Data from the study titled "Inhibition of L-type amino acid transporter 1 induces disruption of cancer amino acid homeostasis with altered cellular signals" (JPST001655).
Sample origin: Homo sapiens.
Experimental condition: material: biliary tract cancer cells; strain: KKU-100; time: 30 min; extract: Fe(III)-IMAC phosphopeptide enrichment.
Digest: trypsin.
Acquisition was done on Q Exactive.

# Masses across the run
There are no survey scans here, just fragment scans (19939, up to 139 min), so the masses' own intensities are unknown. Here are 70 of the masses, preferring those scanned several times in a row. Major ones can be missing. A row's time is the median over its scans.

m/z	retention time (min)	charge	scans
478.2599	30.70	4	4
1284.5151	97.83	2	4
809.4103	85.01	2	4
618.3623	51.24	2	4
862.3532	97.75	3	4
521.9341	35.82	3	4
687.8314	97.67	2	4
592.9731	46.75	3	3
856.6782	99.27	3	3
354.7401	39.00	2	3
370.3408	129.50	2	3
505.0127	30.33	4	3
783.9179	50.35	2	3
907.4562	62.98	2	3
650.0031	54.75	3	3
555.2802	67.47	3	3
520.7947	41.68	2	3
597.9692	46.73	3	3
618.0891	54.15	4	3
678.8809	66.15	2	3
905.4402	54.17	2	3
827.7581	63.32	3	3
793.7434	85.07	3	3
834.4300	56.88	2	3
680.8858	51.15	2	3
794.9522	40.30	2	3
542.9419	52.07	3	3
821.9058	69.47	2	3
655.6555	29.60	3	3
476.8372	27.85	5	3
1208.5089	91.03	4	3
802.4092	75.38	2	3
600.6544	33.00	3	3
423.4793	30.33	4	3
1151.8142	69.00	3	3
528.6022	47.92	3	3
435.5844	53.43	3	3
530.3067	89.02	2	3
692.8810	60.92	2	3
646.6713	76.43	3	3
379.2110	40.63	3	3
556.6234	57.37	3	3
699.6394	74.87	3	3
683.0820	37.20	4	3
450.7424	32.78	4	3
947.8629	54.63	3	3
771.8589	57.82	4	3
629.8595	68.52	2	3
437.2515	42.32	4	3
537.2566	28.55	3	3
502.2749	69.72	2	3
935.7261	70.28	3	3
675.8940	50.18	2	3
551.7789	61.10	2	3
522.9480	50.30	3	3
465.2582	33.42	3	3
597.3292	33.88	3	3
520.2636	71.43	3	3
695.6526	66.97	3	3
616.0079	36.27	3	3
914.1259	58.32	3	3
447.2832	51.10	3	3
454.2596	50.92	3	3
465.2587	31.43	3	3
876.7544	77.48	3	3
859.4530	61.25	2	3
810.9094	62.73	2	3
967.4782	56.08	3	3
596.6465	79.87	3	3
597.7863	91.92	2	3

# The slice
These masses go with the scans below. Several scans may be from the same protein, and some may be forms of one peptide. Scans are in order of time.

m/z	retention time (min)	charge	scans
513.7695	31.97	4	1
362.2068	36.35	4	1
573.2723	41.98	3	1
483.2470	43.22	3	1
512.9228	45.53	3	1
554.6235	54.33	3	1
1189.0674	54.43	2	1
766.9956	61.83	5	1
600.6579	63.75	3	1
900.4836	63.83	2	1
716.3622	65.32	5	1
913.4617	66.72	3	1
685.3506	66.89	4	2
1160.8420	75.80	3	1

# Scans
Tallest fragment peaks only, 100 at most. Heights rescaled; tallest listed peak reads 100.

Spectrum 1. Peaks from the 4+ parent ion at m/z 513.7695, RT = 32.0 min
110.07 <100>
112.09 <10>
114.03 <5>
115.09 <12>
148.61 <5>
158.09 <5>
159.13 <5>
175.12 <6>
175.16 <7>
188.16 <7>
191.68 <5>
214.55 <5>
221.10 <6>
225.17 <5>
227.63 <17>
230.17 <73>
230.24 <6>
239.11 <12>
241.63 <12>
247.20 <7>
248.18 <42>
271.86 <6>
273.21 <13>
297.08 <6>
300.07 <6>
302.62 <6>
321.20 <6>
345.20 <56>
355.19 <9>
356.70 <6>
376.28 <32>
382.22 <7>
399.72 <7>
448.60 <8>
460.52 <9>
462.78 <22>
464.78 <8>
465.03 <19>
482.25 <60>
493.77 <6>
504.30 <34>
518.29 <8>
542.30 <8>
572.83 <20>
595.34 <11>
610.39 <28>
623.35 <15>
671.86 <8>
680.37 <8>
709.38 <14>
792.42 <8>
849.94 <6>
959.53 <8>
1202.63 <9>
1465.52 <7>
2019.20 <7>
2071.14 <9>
Fragment annotation: nothing assigned
Call: unidentified

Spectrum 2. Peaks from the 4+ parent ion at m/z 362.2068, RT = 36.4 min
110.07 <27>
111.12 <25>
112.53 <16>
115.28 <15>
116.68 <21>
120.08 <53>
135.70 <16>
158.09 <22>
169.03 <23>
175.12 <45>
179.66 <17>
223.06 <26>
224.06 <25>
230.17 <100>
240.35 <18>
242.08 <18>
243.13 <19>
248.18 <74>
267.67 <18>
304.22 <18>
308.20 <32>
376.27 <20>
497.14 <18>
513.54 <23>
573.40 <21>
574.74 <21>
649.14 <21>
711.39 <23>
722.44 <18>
Fragment annotation: nothing assigned
Call: no reliable match

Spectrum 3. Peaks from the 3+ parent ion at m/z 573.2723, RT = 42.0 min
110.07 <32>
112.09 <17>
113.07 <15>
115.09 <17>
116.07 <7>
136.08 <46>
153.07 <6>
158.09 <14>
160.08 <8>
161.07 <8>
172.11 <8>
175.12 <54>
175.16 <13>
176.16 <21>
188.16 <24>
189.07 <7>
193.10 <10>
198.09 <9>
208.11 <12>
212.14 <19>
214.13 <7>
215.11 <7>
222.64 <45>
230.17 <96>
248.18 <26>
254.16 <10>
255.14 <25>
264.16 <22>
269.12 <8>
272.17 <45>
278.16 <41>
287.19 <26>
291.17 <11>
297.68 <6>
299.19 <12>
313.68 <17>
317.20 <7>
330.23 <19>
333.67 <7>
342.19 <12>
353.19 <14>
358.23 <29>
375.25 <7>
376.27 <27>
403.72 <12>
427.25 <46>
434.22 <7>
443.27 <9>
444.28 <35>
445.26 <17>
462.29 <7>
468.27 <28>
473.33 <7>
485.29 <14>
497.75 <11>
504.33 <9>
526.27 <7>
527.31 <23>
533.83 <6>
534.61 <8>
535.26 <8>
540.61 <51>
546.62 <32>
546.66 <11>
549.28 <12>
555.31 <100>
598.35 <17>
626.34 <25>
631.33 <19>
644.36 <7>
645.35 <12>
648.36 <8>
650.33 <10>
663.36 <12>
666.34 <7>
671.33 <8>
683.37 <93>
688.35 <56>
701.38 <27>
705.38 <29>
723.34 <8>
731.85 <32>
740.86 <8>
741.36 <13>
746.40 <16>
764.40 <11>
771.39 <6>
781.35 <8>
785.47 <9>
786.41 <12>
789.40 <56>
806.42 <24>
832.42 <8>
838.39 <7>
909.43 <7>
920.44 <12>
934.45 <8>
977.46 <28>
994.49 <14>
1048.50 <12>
Fragment annotation: 555.31 = b4-H3PO4; 230.17 = tag ion; 683.37 = b6-H3PO4; 789.40 = y7-NH3; 688.35 = y6-NH3; 175.12 = y1; 540.61 = precursor-H3PO4³⁺; 136.08 = imm. Y; 427.25 = b3-H3PO4; 272.17 = y2; 358.23 = b2; 705.38 = y6; 977.46 = y9-NH3; 468.27 = y4-NH3; 287.19 = b1; 626.34 = b5-H3PO4; 255.14 = y2-NH3; 806.42 = y7; 631.33 = y5-NH3; 330.23 = a2; 112.09 = imm. R-NH3; 485.29 = y4; 158.09 = y1-NH3; 353.19 = y6²⁺; 994.49 = y9; 920.44 = y8-NH3; 403.72 = y7²⁺; 1048.50 = y10-NH3; 497.75 = y9²⁺; 254.16 = y2-H2O; 648.36 = y5; 161.07 = int(GM-CO); 214.13 = int(GR); 189.07 = int(GM); 434.22 = int(GYGR)
Call: [+229.1629]-GAS[+79.9663]QAGMTGYGRPR
Conf.: 0.99

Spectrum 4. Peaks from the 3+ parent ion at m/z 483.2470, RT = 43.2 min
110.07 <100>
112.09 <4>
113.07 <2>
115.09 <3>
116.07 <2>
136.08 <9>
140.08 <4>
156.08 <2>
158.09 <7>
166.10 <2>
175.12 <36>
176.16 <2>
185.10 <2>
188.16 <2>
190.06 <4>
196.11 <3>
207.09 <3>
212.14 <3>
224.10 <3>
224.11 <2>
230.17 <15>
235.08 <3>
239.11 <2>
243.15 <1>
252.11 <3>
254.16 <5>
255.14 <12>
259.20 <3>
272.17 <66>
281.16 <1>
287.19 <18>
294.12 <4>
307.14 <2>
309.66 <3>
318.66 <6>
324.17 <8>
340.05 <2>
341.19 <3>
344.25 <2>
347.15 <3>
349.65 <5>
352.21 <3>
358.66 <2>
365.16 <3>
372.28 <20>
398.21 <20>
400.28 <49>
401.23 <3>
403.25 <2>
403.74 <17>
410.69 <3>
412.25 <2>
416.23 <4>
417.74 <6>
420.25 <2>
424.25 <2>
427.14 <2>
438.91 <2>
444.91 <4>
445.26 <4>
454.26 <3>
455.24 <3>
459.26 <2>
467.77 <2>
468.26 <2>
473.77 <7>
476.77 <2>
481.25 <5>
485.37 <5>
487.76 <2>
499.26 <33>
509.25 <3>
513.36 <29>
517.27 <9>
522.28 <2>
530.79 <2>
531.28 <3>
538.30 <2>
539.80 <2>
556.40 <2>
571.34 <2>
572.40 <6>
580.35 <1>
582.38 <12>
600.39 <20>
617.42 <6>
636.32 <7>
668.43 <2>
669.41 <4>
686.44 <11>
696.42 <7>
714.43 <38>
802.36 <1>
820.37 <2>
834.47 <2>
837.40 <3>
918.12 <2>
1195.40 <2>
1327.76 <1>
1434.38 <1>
Fragment annotation: 110.07 = imm. H; 272.17 = y2; 400.28 = b2; 714.43 = b5; 175.12 = y1; 499.26 = y5-H3PO4; 513.36 = b3; 600.39 = b4; 372.28 = a2; 398.21 = y4-H3PO4; 287.19 = b1; 230.17 = tag ion; 582.38 = b4-H2O; 255.14 = y2-NH3; 686.44 = a5; 158.09 = y1-NH3; 696.42 = b5-H2O; 636.32 = y6-H3PO4; 572.40 = a4; 417.74 = b6-NH3²⁺; 318.66 = y6-H3PO4²⁺; 485.37 = a3; 254.16 = y2-H2O; 112.09 = imm. R-NH3; 259.20 = a1; 837.40 = y8-H3PO4; 252.11 = int(NH); 341.19 = y3-H3PO4; 468.26 = b7-NH3²⁺; 239.11 = int(HT); 476.77 = b7²⁺; 539.80 = b9-H3PO4²⁺; 467.77 = b7-H2O²⁺; 224.11 = int(NH-CO); 834.47 = b6-NH3
Call: [+229.1629]-GLLSNHTGS[+79.9663]PR
Conf.: 0.95

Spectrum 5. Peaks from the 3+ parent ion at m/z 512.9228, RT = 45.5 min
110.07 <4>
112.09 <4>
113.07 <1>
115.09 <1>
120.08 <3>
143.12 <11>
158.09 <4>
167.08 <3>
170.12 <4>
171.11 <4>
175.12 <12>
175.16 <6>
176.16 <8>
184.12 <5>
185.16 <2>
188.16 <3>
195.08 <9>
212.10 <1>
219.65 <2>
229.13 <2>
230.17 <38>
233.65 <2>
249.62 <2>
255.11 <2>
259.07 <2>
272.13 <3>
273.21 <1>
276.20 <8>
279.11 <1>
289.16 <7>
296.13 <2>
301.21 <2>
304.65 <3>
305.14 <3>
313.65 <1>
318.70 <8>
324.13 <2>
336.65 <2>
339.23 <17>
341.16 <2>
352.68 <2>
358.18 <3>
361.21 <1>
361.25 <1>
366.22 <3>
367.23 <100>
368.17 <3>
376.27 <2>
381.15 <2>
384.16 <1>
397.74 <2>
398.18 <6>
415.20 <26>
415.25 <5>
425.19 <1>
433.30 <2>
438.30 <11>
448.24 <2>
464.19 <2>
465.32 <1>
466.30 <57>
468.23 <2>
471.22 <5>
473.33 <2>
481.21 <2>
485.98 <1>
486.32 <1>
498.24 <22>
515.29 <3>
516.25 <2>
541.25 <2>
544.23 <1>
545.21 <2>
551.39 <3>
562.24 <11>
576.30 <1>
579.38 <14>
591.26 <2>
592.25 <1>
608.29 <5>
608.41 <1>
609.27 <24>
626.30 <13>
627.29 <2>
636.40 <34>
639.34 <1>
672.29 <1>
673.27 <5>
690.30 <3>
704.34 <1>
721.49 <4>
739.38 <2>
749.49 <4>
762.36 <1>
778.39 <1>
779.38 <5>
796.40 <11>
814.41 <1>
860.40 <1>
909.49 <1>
Fragment annotation: 367.23 = b1; 466.30 = b2; 230.17 = tag ion; 636.40 = b4; 415.20 = y4-H3PO4; 339.23 = a1; 579.38 = b3; 175.12 = y1; 562.24 = y5-H3PO4; 438.30 = a2; 143.12 = int(IG-CO); 318.70 = b4²⁺; 289.16 = y2; 184.12 = b1²⁺; 721.49 = a5; 749.49 = b5; 171.11 = int(IG); 110.07 = imm. H; 158.09 = y1-NH3; 112.09 = imm. R-NH3; 272.13 = y2-NH3; 551.39 = a3; 358.18 = y3-H3PO4; 690.30 = y6-H3PO4; 233.65 = b2²⁺; 608.41 = a4; 860.40 = y8-H3PO4
Call: [+229.1629]-HVIGLQM[+15.9949]GS[+79.9663]NR
Conf.: 0.99

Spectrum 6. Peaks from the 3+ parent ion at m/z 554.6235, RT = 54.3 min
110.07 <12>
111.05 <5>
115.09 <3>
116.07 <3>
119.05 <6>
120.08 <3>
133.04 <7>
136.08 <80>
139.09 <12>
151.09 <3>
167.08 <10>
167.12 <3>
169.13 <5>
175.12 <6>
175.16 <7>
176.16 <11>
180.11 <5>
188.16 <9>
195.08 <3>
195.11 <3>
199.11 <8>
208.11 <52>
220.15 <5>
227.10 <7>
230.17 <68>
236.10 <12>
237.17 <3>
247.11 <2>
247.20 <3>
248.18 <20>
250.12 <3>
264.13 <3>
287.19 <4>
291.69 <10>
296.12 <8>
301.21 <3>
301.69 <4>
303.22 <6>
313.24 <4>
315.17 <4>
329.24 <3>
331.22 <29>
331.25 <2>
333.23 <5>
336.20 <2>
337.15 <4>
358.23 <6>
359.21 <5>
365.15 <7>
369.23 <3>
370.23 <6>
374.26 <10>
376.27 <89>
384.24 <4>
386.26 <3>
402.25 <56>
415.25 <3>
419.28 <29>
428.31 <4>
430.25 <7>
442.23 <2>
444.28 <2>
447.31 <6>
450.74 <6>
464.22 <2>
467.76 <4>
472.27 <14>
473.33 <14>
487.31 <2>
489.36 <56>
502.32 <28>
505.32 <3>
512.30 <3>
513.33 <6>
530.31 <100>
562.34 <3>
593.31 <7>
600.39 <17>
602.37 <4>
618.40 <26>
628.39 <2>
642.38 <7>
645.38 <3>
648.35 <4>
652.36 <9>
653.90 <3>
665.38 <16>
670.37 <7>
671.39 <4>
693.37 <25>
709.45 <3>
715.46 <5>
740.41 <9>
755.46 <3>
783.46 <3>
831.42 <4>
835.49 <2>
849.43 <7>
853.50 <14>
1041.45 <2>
Fragment annotation: 530.31 = b3; 376.27 = y1; 136.08 = imm. Y; 230.17 = tag ion; 402.25 = b2; 489.36 = y2; 331.22 = b1; 502.32 = a3; 618.40 = y3; 693.37 = b4; 600.39 = y3-H2O; 665.38 = a4; 374.26 = a2; 199.11 = int(PE-CO); 227.10 = int(PE); 849.43 = b6-H3PO4; 303.22 = a1; 358.23 = y4²⁺; 715.46 = y4; 384.24 = b2-H2O; 512.30 = b3-H2O
Call: [+229.1629]-TAQYSS[+79.9663]PELK[+229.1629]
Conf.: 0.65
Other candidates: [+229.1629]-TAQYS[+79.9663]SPELK[+229.1629] (confidence 0.30)

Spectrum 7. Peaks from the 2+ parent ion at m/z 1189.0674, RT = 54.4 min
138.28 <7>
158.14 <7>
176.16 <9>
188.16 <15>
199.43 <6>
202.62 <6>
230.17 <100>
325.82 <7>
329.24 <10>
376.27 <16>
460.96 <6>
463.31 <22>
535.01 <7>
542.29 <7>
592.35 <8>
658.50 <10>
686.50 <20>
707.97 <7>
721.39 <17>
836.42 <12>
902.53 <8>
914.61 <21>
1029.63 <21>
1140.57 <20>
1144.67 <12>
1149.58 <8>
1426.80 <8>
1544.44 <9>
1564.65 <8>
Fragment annotation: 230.17 = tag ion; 463.31 = y2; 914.61 = b4; 1029.63 = b5; 686.50 = b2; 721.39 = y4; 376.27 = y1; 836.42 = y5; 1144.67 = b6; 658.50 = a2; 329.24 = b1; 592.35 = y3
Call: [+229.1629]-VK[+229.1629]LDDDS[+79.9663]DDDEESK[+229.1629]
Conf.: 0.99

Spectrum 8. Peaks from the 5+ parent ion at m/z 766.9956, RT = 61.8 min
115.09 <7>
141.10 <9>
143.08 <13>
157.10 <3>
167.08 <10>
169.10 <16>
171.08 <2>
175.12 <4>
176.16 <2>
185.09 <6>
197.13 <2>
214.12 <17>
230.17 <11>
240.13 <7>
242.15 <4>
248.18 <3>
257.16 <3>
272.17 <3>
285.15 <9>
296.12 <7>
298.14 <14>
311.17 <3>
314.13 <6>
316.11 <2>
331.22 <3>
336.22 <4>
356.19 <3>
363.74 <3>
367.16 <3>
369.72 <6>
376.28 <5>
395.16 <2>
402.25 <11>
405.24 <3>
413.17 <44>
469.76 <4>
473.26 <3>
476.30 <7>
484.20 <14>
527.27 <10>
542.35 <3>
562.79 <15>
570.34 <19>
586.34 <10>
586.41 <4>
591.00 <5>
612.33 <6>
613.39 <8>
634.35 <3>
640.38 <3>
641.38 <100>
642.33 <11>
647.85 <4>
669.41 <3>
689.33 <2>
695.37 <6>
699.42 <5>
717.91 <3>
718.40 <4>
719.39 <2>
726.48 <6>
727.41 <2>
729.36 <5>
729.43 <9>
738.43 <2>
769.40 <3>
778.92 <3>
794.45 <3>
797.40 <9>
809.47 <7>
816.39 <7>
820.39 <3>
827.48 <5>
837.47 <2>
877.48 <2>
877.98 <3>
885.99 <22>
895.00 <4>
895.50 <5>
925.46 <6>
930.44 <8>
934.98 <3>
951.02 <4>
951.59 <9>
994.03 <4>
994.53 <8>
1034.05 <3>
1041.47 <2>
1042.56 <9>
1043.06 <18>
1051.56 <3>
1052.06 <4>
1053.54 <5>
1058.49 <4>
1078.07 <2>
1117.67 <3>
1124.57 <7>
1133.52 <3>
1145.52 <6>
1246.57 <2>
Fragment annotation: 641.38 = b5; 413.17 = int(PAED); 885.99 = y14-H3PO4²⁺; 570.34 = b4; 1043.06 = y17-H3PO4²⁺ M+1; 214.12 = int(AAA); 484.20 = int(PAEDA); 298.14 = int(PAE); 230.17 = tag ion; 402.25 = b2; 951.59 = y6; 1042.56 = y17-H3PO4²⁺; 729.43 = y11-H3PO4²⁺; 285.15 = int(AAAA); 613.39 = a5; 994.53 = y16-H3PO4²⁺ M+1; 1124.57 = b10; 476.30 = y6²⁺; 240.13 = int(APA); 809.47 = b7; 296.12 = int(PSE-H2O); 726.48 = y4; 314.13 = int(PSE); 1053.54 = b9; 175.12 = y1; 242.15 = int(AVA); 994.03 = y16-H3PO4²⁺; 331.22 = b1; 311.17 = int(APAA); 1117.67 = y8-H3PO4; 272.17 = y2; 934.98 = y14²⁺; 542.35 = a4; 363.74 = y4²⁺; 769.40 = y11-H2O²⁺; 738.43 = b6; 316.11 = int(AED); 837.47 = y13-H3PO4²⁺; 1078.07 = y18-H3PO4²⁺
Call: [+229.1629]-TAPAAPAEDAVAAAAAAPSEPSEPSRPS[+79.9663]PQPK[+229.1629]PR
Conf.: 0.90
Other candidates: [+229.1629]-TAPAAPAEDAVAAAAAAPSEPSEPS[+79.9663]RPSPQPK[+229.1629]PR (confidence 0.10)

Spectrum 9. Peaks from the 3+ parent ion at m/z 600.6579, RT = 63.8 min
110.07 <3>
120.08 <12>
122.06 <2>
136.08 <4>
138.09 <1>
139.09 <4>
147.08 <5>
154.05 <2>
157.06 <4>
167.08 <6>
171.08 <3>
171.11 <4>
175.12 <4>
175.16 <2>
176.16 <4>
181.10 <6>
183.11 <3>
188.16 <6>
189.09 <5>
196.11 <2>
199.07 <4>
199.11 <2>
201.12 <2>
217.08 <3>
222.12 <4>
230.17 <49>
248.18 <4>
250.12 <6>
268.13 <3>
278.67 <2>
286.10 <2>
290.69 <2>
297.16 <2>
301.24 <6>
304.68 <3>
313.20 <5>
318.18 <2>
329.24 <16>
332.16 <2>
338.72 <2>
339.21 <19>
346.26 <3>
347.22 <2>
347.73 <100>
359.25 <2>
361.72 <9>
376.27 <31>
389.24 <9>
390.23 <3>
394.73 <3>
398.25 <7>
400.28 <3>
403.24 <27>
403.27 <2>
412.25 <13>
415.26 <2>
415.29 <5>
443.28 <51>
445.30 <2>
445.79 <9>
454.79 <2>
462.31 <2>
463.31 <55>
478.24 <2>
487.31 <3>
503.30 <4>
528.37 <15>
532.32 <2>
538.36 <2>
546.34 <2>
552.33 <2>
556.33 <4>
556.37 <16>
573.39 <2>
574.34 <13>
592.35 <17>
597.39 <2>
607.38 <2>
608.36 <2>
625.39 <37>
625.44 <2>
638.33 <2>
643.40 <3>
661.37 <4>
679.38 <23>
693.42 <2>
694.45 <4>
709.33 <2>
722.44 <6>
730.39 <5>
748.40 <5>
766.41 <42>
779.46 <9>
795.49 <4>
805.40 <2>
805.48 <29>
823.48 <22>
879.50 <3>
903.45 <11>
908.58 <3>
Fragment annotation: 463.31 = y2; 443.28 = b2; 230.17 = tag ion; 766.41 = y5; 625.39 = b4-H3PO4; 376.27 = y1; 679.38 = y4; 823.48 = b6-H3PO4; 592.35 = y3; 556.37 = b3; 329.24 = b1; 528.37 = a3; 574.34 = y3-H2O; 903.45 = b6-H2O; 181.10 = int(PT-H2O); 301.24 = a1; 722.44 = b5-H3PO4; 748.40 = y5-H2O; 415.29 = a2; 189.09 = int(SE-CO); 199.07 = int(SE-H2O); 661.37 = y4-H2O; 171.11 = int(PT-CO); 183.11 = int(IS-H2O); 879.50 = y6; 217.08 = int(SE); 201.12 = int(IS); 199.11 = int(PT); 445.30 = y2-H2O; 359.25 = y1-NH3; 538.36 = b3-H2O
Call: [+229.1629]-VNIS[+79.9663]PTISSESK[+229.1629]
Conf.: 0.99

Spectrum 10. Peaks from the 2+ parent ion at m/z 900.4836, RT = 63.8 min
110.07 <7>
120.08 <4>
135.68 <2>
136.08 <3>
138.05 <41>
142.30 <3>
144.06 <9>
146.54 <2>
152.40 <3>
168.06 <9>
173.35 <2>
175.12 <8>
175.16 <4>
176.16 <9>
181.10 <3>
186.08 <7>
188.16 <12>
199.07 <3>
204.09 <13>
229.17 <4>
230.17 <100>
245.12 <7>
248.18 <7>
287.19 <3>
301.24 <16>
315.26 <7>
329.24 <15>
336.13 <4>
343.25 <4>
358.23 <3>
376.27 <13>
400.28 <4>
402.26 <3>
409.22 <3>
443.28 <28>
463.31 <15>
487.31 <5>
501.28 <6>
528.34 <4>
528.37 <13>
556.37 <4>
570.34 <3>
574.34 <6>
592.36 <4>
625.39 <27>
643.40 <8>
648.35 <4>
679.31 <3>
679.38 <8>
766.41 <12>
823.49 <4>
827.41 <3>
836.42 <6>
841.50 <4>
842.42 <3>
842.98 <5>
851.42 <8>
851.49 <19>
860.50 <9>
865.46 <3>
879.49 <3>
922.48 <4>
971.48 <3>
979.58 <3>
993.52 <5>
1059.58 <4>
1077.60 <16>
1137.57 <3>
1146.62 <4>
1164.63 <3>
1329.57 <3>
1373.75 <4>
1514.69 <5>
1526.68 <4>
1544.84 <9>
Same neutral mass as scan 9, in a different charge state and at about the same time. Shared peaks include scan 9's b1, b2, b3, y1, y2, y4, y5 and y6.
Fragment annotation: 230.17 = tag ion; 443.28 = b2; 625.39 = b4-H3PO4; 851.49 = precursor-H3PO4²⁺; 301.24 = a1; 1077.60 = y8; 463.31 = y2; 329.24 = b1; 376.27 = y1; 528.37 = a3; 766.41 = y5; 679.38 = y4; 574.34 = y3-H2O; 1146.62 = y9-H3PO4; 823.49 = b6-H3PO4; 556.37 = b3; 1059.58 = y8-H2O; 1373.75 = y11-H3PO4; 879.49 = y6
Call: [+229.1629]-VNIS[+79.9663]PTISSESK[+229.1629]
Conf.: 0.98

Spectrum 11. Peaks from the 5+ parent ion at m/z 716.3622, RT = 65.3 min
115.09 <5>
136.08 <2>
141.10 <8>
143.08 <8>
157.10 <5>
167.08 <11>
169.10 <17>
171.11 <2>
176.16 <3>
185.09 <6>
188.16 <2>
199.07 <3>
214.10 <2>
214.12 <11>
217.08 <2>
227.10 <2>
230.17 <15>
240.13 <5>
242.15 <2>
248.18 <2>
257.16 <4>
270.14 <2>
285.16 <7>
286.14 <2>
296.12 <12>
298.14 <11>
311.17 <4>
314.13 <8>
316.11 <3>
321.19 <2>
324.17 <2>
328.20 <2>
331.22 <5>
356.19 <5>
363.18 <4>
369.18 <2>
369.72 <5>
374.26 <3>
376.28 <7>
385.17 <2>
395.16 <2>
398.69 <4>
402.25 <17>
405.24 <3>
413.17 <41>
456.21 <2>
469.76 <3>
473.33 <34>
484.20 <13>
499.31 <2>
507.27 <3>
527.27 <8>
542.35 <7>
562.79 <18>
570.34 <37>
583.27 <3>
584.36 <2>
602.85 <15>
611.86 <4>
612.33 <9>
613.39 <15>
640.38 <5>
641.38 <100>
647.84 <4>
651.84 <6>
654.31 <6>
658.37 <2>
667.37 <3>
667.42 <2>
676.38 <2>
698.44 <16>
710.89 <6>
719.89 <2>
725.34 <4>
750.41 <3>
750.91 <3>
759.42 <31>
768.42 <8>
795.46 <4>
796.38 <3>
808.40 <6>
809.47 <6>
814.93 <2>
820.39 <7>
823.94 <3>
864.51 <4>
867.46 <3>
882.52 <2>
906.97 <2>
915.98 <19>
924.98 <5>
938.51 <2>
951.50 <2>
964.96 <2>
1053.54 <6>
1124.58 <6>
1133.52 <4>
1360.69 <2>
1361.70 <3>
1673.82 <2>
Relative to scan 8, this peptide measures about 253.17 Da lighter. Recurring here: scan 8's b1, b2, b4, b5, b7, b9 and b10. Shifted by that mass, divided by the ion's charge: scan 8's y6 to 698.44 (y4 here), y14²⁺ to 808.40 (y12²⁺ here).
Fragment annotation: 641.38 = b5; 413.17 = int(PAED); 570.34 = b4; 473.33 = y2; 759.42 = y12-H3PO4²⁺; 915.98 = y15-H3PO4²⁺; 169.10 = int(AP); 402.25 = b2; 698.44 = y4; 613.39 = a5; 230.17 = tag ion; 602.85 = y9-H3PO4²⁺; 484.20 = int(PAEDA); 296.12 = int(PSE-H2O); 167.08 = int(PS-H2O); 298.14 = int(PAE); 214.12 = int(AAA); 141.10 = int(AP-CO); 314.13 = int(PSE); 143.08 = int(AA); 285.16 = int(AAAA); 542.35 = a4; 376.28 = y1; 808.40 = y12²⁺; 1124.58 = b10; 651.84 = y9²⁺; 809.47 = b7; 710.89 = y11-H3PO4²⁺; 185.09 = int(PS); 1053.54 = b9; 331.22 = b1; 240.13 = int(APA); 157.10 = int(PS-CO); 115.09 = int(AA-CO); 864.51 = y6-H3PO4; 311.17 = int(APAA); 583.27 = int(PAEDAV); 316.11 = int(AED); 867.46 = y14-H3PO4²⁺; 199.07 = int(SE-H2O); 823.94 = y13-H3PO4²⁺; 374.26 = a2; 667.37 = y10-H3PO4²⁺; 938.51 = b8; 964.96 = y15²⁺; 499.31 = b3; 242.15 = int(AVA); 951.50 = y16-H3PO4²⁺; 171.11 = int(AV); 584.36 = y3-NH3; 217.08 = int(SE); 369.18 = int(APAE); 385.17 = int(APSE); 286.14 = int(DAV); 227.10 = int(EP)
Call: [+229.1629]-TAPAAPAEDAVAAAAAAPSEPSEPSRPS[+79.9663]PQPK[+229.1629]
Conf.: 0.55
Other candidates: [+229.1629]-TAPAAPAEDAVAAAAAAPSEPSEPS[+79.9663]RPSPQPK[+229.1629] (confidence 0.45)

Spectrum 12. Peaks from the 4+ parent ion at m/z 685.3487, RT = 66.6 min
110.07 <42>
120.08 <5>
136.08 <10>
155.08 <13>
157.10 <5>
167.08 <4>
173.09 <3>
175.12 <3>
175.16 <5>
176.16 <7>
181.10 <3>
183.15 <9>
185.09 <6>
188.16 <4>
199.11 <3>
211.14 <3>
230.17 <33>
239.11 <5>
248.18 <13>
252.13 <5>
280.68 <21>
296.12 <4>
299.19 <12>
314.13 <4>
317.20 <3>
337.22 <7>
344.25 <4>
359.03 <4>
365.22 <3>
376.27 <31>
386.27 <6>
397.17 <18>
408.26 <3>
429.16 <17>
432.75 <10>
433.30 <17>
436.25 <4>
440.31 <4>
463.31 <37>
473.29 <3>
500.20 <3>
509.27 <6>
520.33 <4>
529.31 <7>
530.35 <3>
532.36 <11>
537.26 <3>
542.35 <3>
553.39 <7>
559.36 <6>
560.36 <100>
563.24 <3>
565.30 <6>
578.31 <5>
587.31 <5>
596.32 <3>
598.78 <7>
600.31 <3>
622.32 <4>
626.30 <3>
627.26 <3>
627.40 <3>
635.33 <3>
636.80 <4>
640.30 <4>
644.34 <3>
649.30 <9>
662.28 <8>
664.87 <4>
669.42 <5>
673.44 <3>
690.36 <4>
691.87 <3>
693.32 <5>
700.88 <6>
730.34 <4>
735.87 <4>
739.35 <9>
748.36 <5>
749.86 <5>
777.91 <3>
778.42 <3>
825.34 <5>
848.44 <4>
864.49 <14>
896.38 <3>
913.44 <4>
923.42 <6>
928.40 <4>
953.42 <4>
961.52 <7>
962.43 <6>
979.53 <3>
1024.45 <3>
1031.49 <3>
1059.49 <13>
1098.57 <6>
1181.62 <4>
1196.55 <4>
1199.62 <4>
Fragment annotation: 560.36 = y3; 110.07 = imm. H; 463.31 = y2; 230.17 = tag ion; 376.27 = y1; 280.68 = y3²⁺; 397.17 = b1; 429.16 = int(PSED); 1059.49 = b7; 136.08 = imm. Y; 649.30 = b9²⁺; 183.15 = int(IP-CO); 739.35 = b11-H2O²⁺; 598.78 = b8²⁺; 961.52 = b7-H3PO4; 337.22 = y4²⁺; 185.09 = int(PS); 565.30 = y9-NH3²⁺; 962.43 = b15²⁺; 1098.57 = b8-H3PO4; 239.11 = int(HT); 157.10 = int(PS-CO); 748.36 = b11²⁺; 314.13 = int(PSE); 167.08 = int(PS-H2O); 296.12 = int(PSE-H2O); 640.30 = b9-H2O²⁺; 848.44 = b6-H3PO4; 1199.62 = b9-H3PO4; 953.42 = b15-H2O²⁺; 913.44 = b15-H3PO4²⁺; 1196.55 = b8; 928.40 = b6-H2O; 211.14 = int(IP); 563.24 = b3-H2O; 500.20 = int(PSEDA); 627.26 = int(PTPSED); 181.10 = int(TP-H2O); 542.35 = y3-H2O; 600.31 = b9-H3PO4²⁺; 408.26 = y6²⁺; 199.11 = int(TP); 1031.49 = a7; 673.44 = y4
Call: [+229.1629]-S[+79.9663]PSTTYLHTPTPSEDAAIPSK[+229.1629]
Conf.: 0.90

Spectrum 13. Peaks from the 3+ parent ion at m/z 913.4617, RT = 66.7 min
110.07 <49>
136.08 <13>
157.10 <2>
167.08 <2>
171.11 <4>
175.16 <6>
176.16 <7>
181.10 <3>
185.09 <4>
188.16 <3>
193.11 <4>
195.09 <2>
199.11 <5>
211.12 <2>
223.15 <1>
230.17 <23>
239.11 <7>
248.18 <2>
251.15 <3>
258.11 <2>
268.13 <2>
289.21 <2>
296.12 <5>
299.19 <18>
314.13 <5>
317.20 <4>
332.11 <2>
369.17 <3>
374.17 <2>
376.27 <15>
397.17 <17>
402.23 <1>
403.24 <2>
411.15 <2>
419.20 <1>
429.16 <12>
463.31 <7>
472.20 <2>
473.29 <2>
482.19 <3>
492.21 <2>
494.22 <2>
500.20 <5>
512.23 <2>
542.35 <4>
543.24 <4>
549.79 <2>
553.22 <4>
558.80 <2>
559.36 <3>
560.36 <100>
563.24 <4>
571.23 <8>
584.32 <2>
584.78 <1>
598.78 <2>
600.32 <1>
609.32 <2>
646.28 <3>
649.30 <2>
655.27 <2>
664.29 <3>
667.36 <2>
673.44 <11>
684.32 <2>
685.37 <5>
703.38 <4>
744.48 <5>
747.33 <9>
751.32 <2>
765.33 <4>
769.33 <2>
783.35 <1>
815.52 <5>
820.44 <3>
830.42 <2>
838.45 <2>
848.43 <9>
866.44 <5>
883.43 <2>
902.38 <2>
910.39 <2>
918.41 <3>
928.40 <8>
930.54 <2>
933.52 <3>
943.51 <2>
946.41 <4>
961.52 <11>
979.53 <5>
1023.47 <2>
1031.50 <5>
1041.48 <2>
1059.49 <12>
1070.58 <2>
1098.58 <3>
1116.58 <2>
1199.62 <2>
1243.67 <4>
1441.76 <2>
Same neutral mass as scan 12, at another charge and at about the same time. Recurring here: that scan's b1, b7, b8²⁺, b9²⁺, y1, y2, y3 and y4.
Fragment annotation: 560.36 = y3; 110.07 = imm. H; 230.17 = tag ion; 397.17 = b1; 376.27 = y1; 136.08 = imm. Y; 1059.49 = b7; 429.16 = int(PSED); 673.44 = y4; 961.52 = b7-H3PO4; 848.43 = b6-H3PO4; 571.23 = int(PSEDAA); 928.40 = b6-H2O; 463.31 = y2; 239.11 = int(HT); 815.52 = y6; 685.37 = b5-H3PO4; 314.13 = int(PSE); 744.48 = y5; 199.11 = int(TP); 296.12 = int(PSE-H2O); 500.20 = int(PSEDA); 1031.50 = a7; 171.11 = int(TP-CO); 765.33 = b5-H2O; 946.41 = b6; 563.24 = b3-H2O; 185.09 = int(PS); 542.35 = y3-H2O; 1243.67 = y10; 1098.58 = b8-H3PO4; 664.29 = b4-H2O; 181.10 = int(TP-H2O); 369.17 = a1; 251.15 = int(LH); 918.41 = a6; 930.54 = y7; 167.08 = int(PS-H2O); 332.11 = int(SED); 1041.48 = b7-H2O; 598.78 = b8²⁺; 157.10 = int(PS-CO); 649.30 = b9²⁺; 1199.62 = b9-H3PO4; 494.22 = b2; 258.11 = int(DAA); 211.12 = int(HT-CO); 549.79 = b8-H3PO4²⁺; 512.23 = int(PTPSE); 584.32 = b4-H3PO4; 1441.76 = y12; 783.35 = b5; 223.15 = y2-H2O²⁺; 600.32 = b9-H3PO4²⁺
Call: [+229.1629]-S[+79.9663]PSTTYLHTPTPSEDAAIPSK[+229.1629]
Conf.: 0.98

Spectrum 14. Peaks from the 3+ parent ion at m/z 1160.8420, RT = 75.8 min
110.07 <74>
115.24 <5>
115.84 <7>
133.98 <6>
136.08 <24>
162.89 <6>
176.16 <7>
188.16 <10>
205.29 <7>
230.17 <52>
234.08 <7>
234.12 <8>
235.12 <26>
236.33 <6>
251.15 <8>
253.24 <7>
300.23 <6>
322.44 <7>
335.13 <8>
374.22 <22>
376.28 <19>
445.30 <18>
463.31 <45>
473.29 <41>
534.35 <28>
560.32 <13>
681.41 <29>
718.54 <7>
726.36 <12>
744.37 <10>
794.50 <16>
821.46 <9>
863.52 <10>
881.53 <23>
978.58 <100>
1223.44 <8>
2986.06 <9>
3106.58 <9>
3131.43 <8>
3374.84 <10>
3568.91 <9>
Fragment annotation: 978.58 = y7; 110.07 = imm. H; 230.17 = tag ion; 463.31 = y2; 473.29 = b3; 681.41 = y4; 534.35 = y3; 235.12 = int(HP); 136.08 = imm. Y; 881.53 = y6; 374.22 = b2; 376.28 = y1; 445.30 = a3; 794.50 = y5; 560.32 = b4; 863.52 = y6-H2O; 744.37 = b6-H3PO4; 335.13 = int(GNY); 251.15 = int(LH)
Call: [+229.1629]-SGVSS[+79.9663]DNEDDDDEEDGNYLHPSLFASK[+229.1629]
Conf.: 0.85
Other candidates: [+229.1629]-SGVSSDNEDDDDEEDGNY[+79.9663]LHPSLFASK[+229.1629] (confidence 0.05)

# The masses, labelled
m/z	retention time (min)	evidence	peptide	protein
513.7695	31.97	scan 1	unassigned	-
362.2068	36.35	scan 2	unassigned	-
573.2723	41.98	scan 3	[+229.1629]-GAS[+79.9663]QAGMTGYGRPR	TAGLN
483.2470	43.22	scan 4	[+229.1629]-GLLSNHTGS[+79.9663]PR	CHAF1A
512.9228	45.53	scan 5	[+229.1629]-HVIGLQM[+15.9949]GS[+79.9663]NR	TAGLN
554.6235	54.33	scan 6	[+229.1629]-TAQYSS[+79.9663]PELK[+229.1629] (site uncertain)	NEIL3
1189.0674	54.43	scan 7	[+229.1629]-VK[+229.1629]LDDDS[+79.9663]DDDEESK[+229.1629]	SFSWAP
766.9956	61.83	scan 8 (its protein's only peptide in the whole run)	[+229.1629]-TAPAAPAEDAVAAAAAAPSEPSEPSRPS[+79.9663]PQPK[+229.1629]PR (site uncertain)	PHLDA2 (rests on one peptide)
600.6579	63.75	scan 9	[+229.1629]-VNIS[+79.9663]PTISSESK[+229.1629]	NEIL3
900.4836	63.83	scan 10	[+229.1629]-VNIS[+79.9663]PTISSESK[+229.1629]	NEIL3
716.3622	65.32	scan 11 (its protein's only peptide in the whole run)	[+229.1629]-TAPAAPAEDAVAAAAAAPSEPSEPSRPS[+79.9663]PQPK[+229.1629] (site uncertain)	PHLDA2 (rests on one peptide)
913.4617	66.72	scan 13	[+229.1629]-S[+79.9663]PSTTYLHTPTPSEDAAIPSK[+229.1629]	CHAF1A
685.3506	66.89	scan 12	[+229.1629]-S[+79.9663]PSTTYLHTPTPSEDAAIPSK[+229.1629]	CHAF1A
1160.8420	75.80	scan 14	[+229.1629]-SGVSS[+79.9663]DNEDDDDEEDGNYLHPSLFASK[+229.1629] (site uncertain)	SFSWAP

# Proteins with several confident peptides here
- Scans 3 and 5: 2 peptides of Transgelin (TAGLN, Q01995). These scans cover residues 173-197 of its 201 residues.
- Scans 4, 12 and 13: 2 peptides of Chromatin assembly factor 1 subunit A (CHAF1A, Q13111). These scans cover residues 764-795 of its 956 residues.
- Scans 6, 9 and 10: 2 peptides of Endonuclease 8-like 3 (NEIL3, Q8TAT5). These scans cover residues 447-458 and 469-478 of its 605 residues.
- Scans 7 and 14: 2 peptides of Splicing factor, suppressor of white-apricot homolog (SFSWAP, Q12872). These scans cover residues 279-305 and 598-611 of its 951 residues.
- Scans 8 and 11: 2 peptides of Pleckstrin homology-like domain family A member 2 (PHLDA2, Q53GA4). These scans cover residues 117-150 of its 152 residues.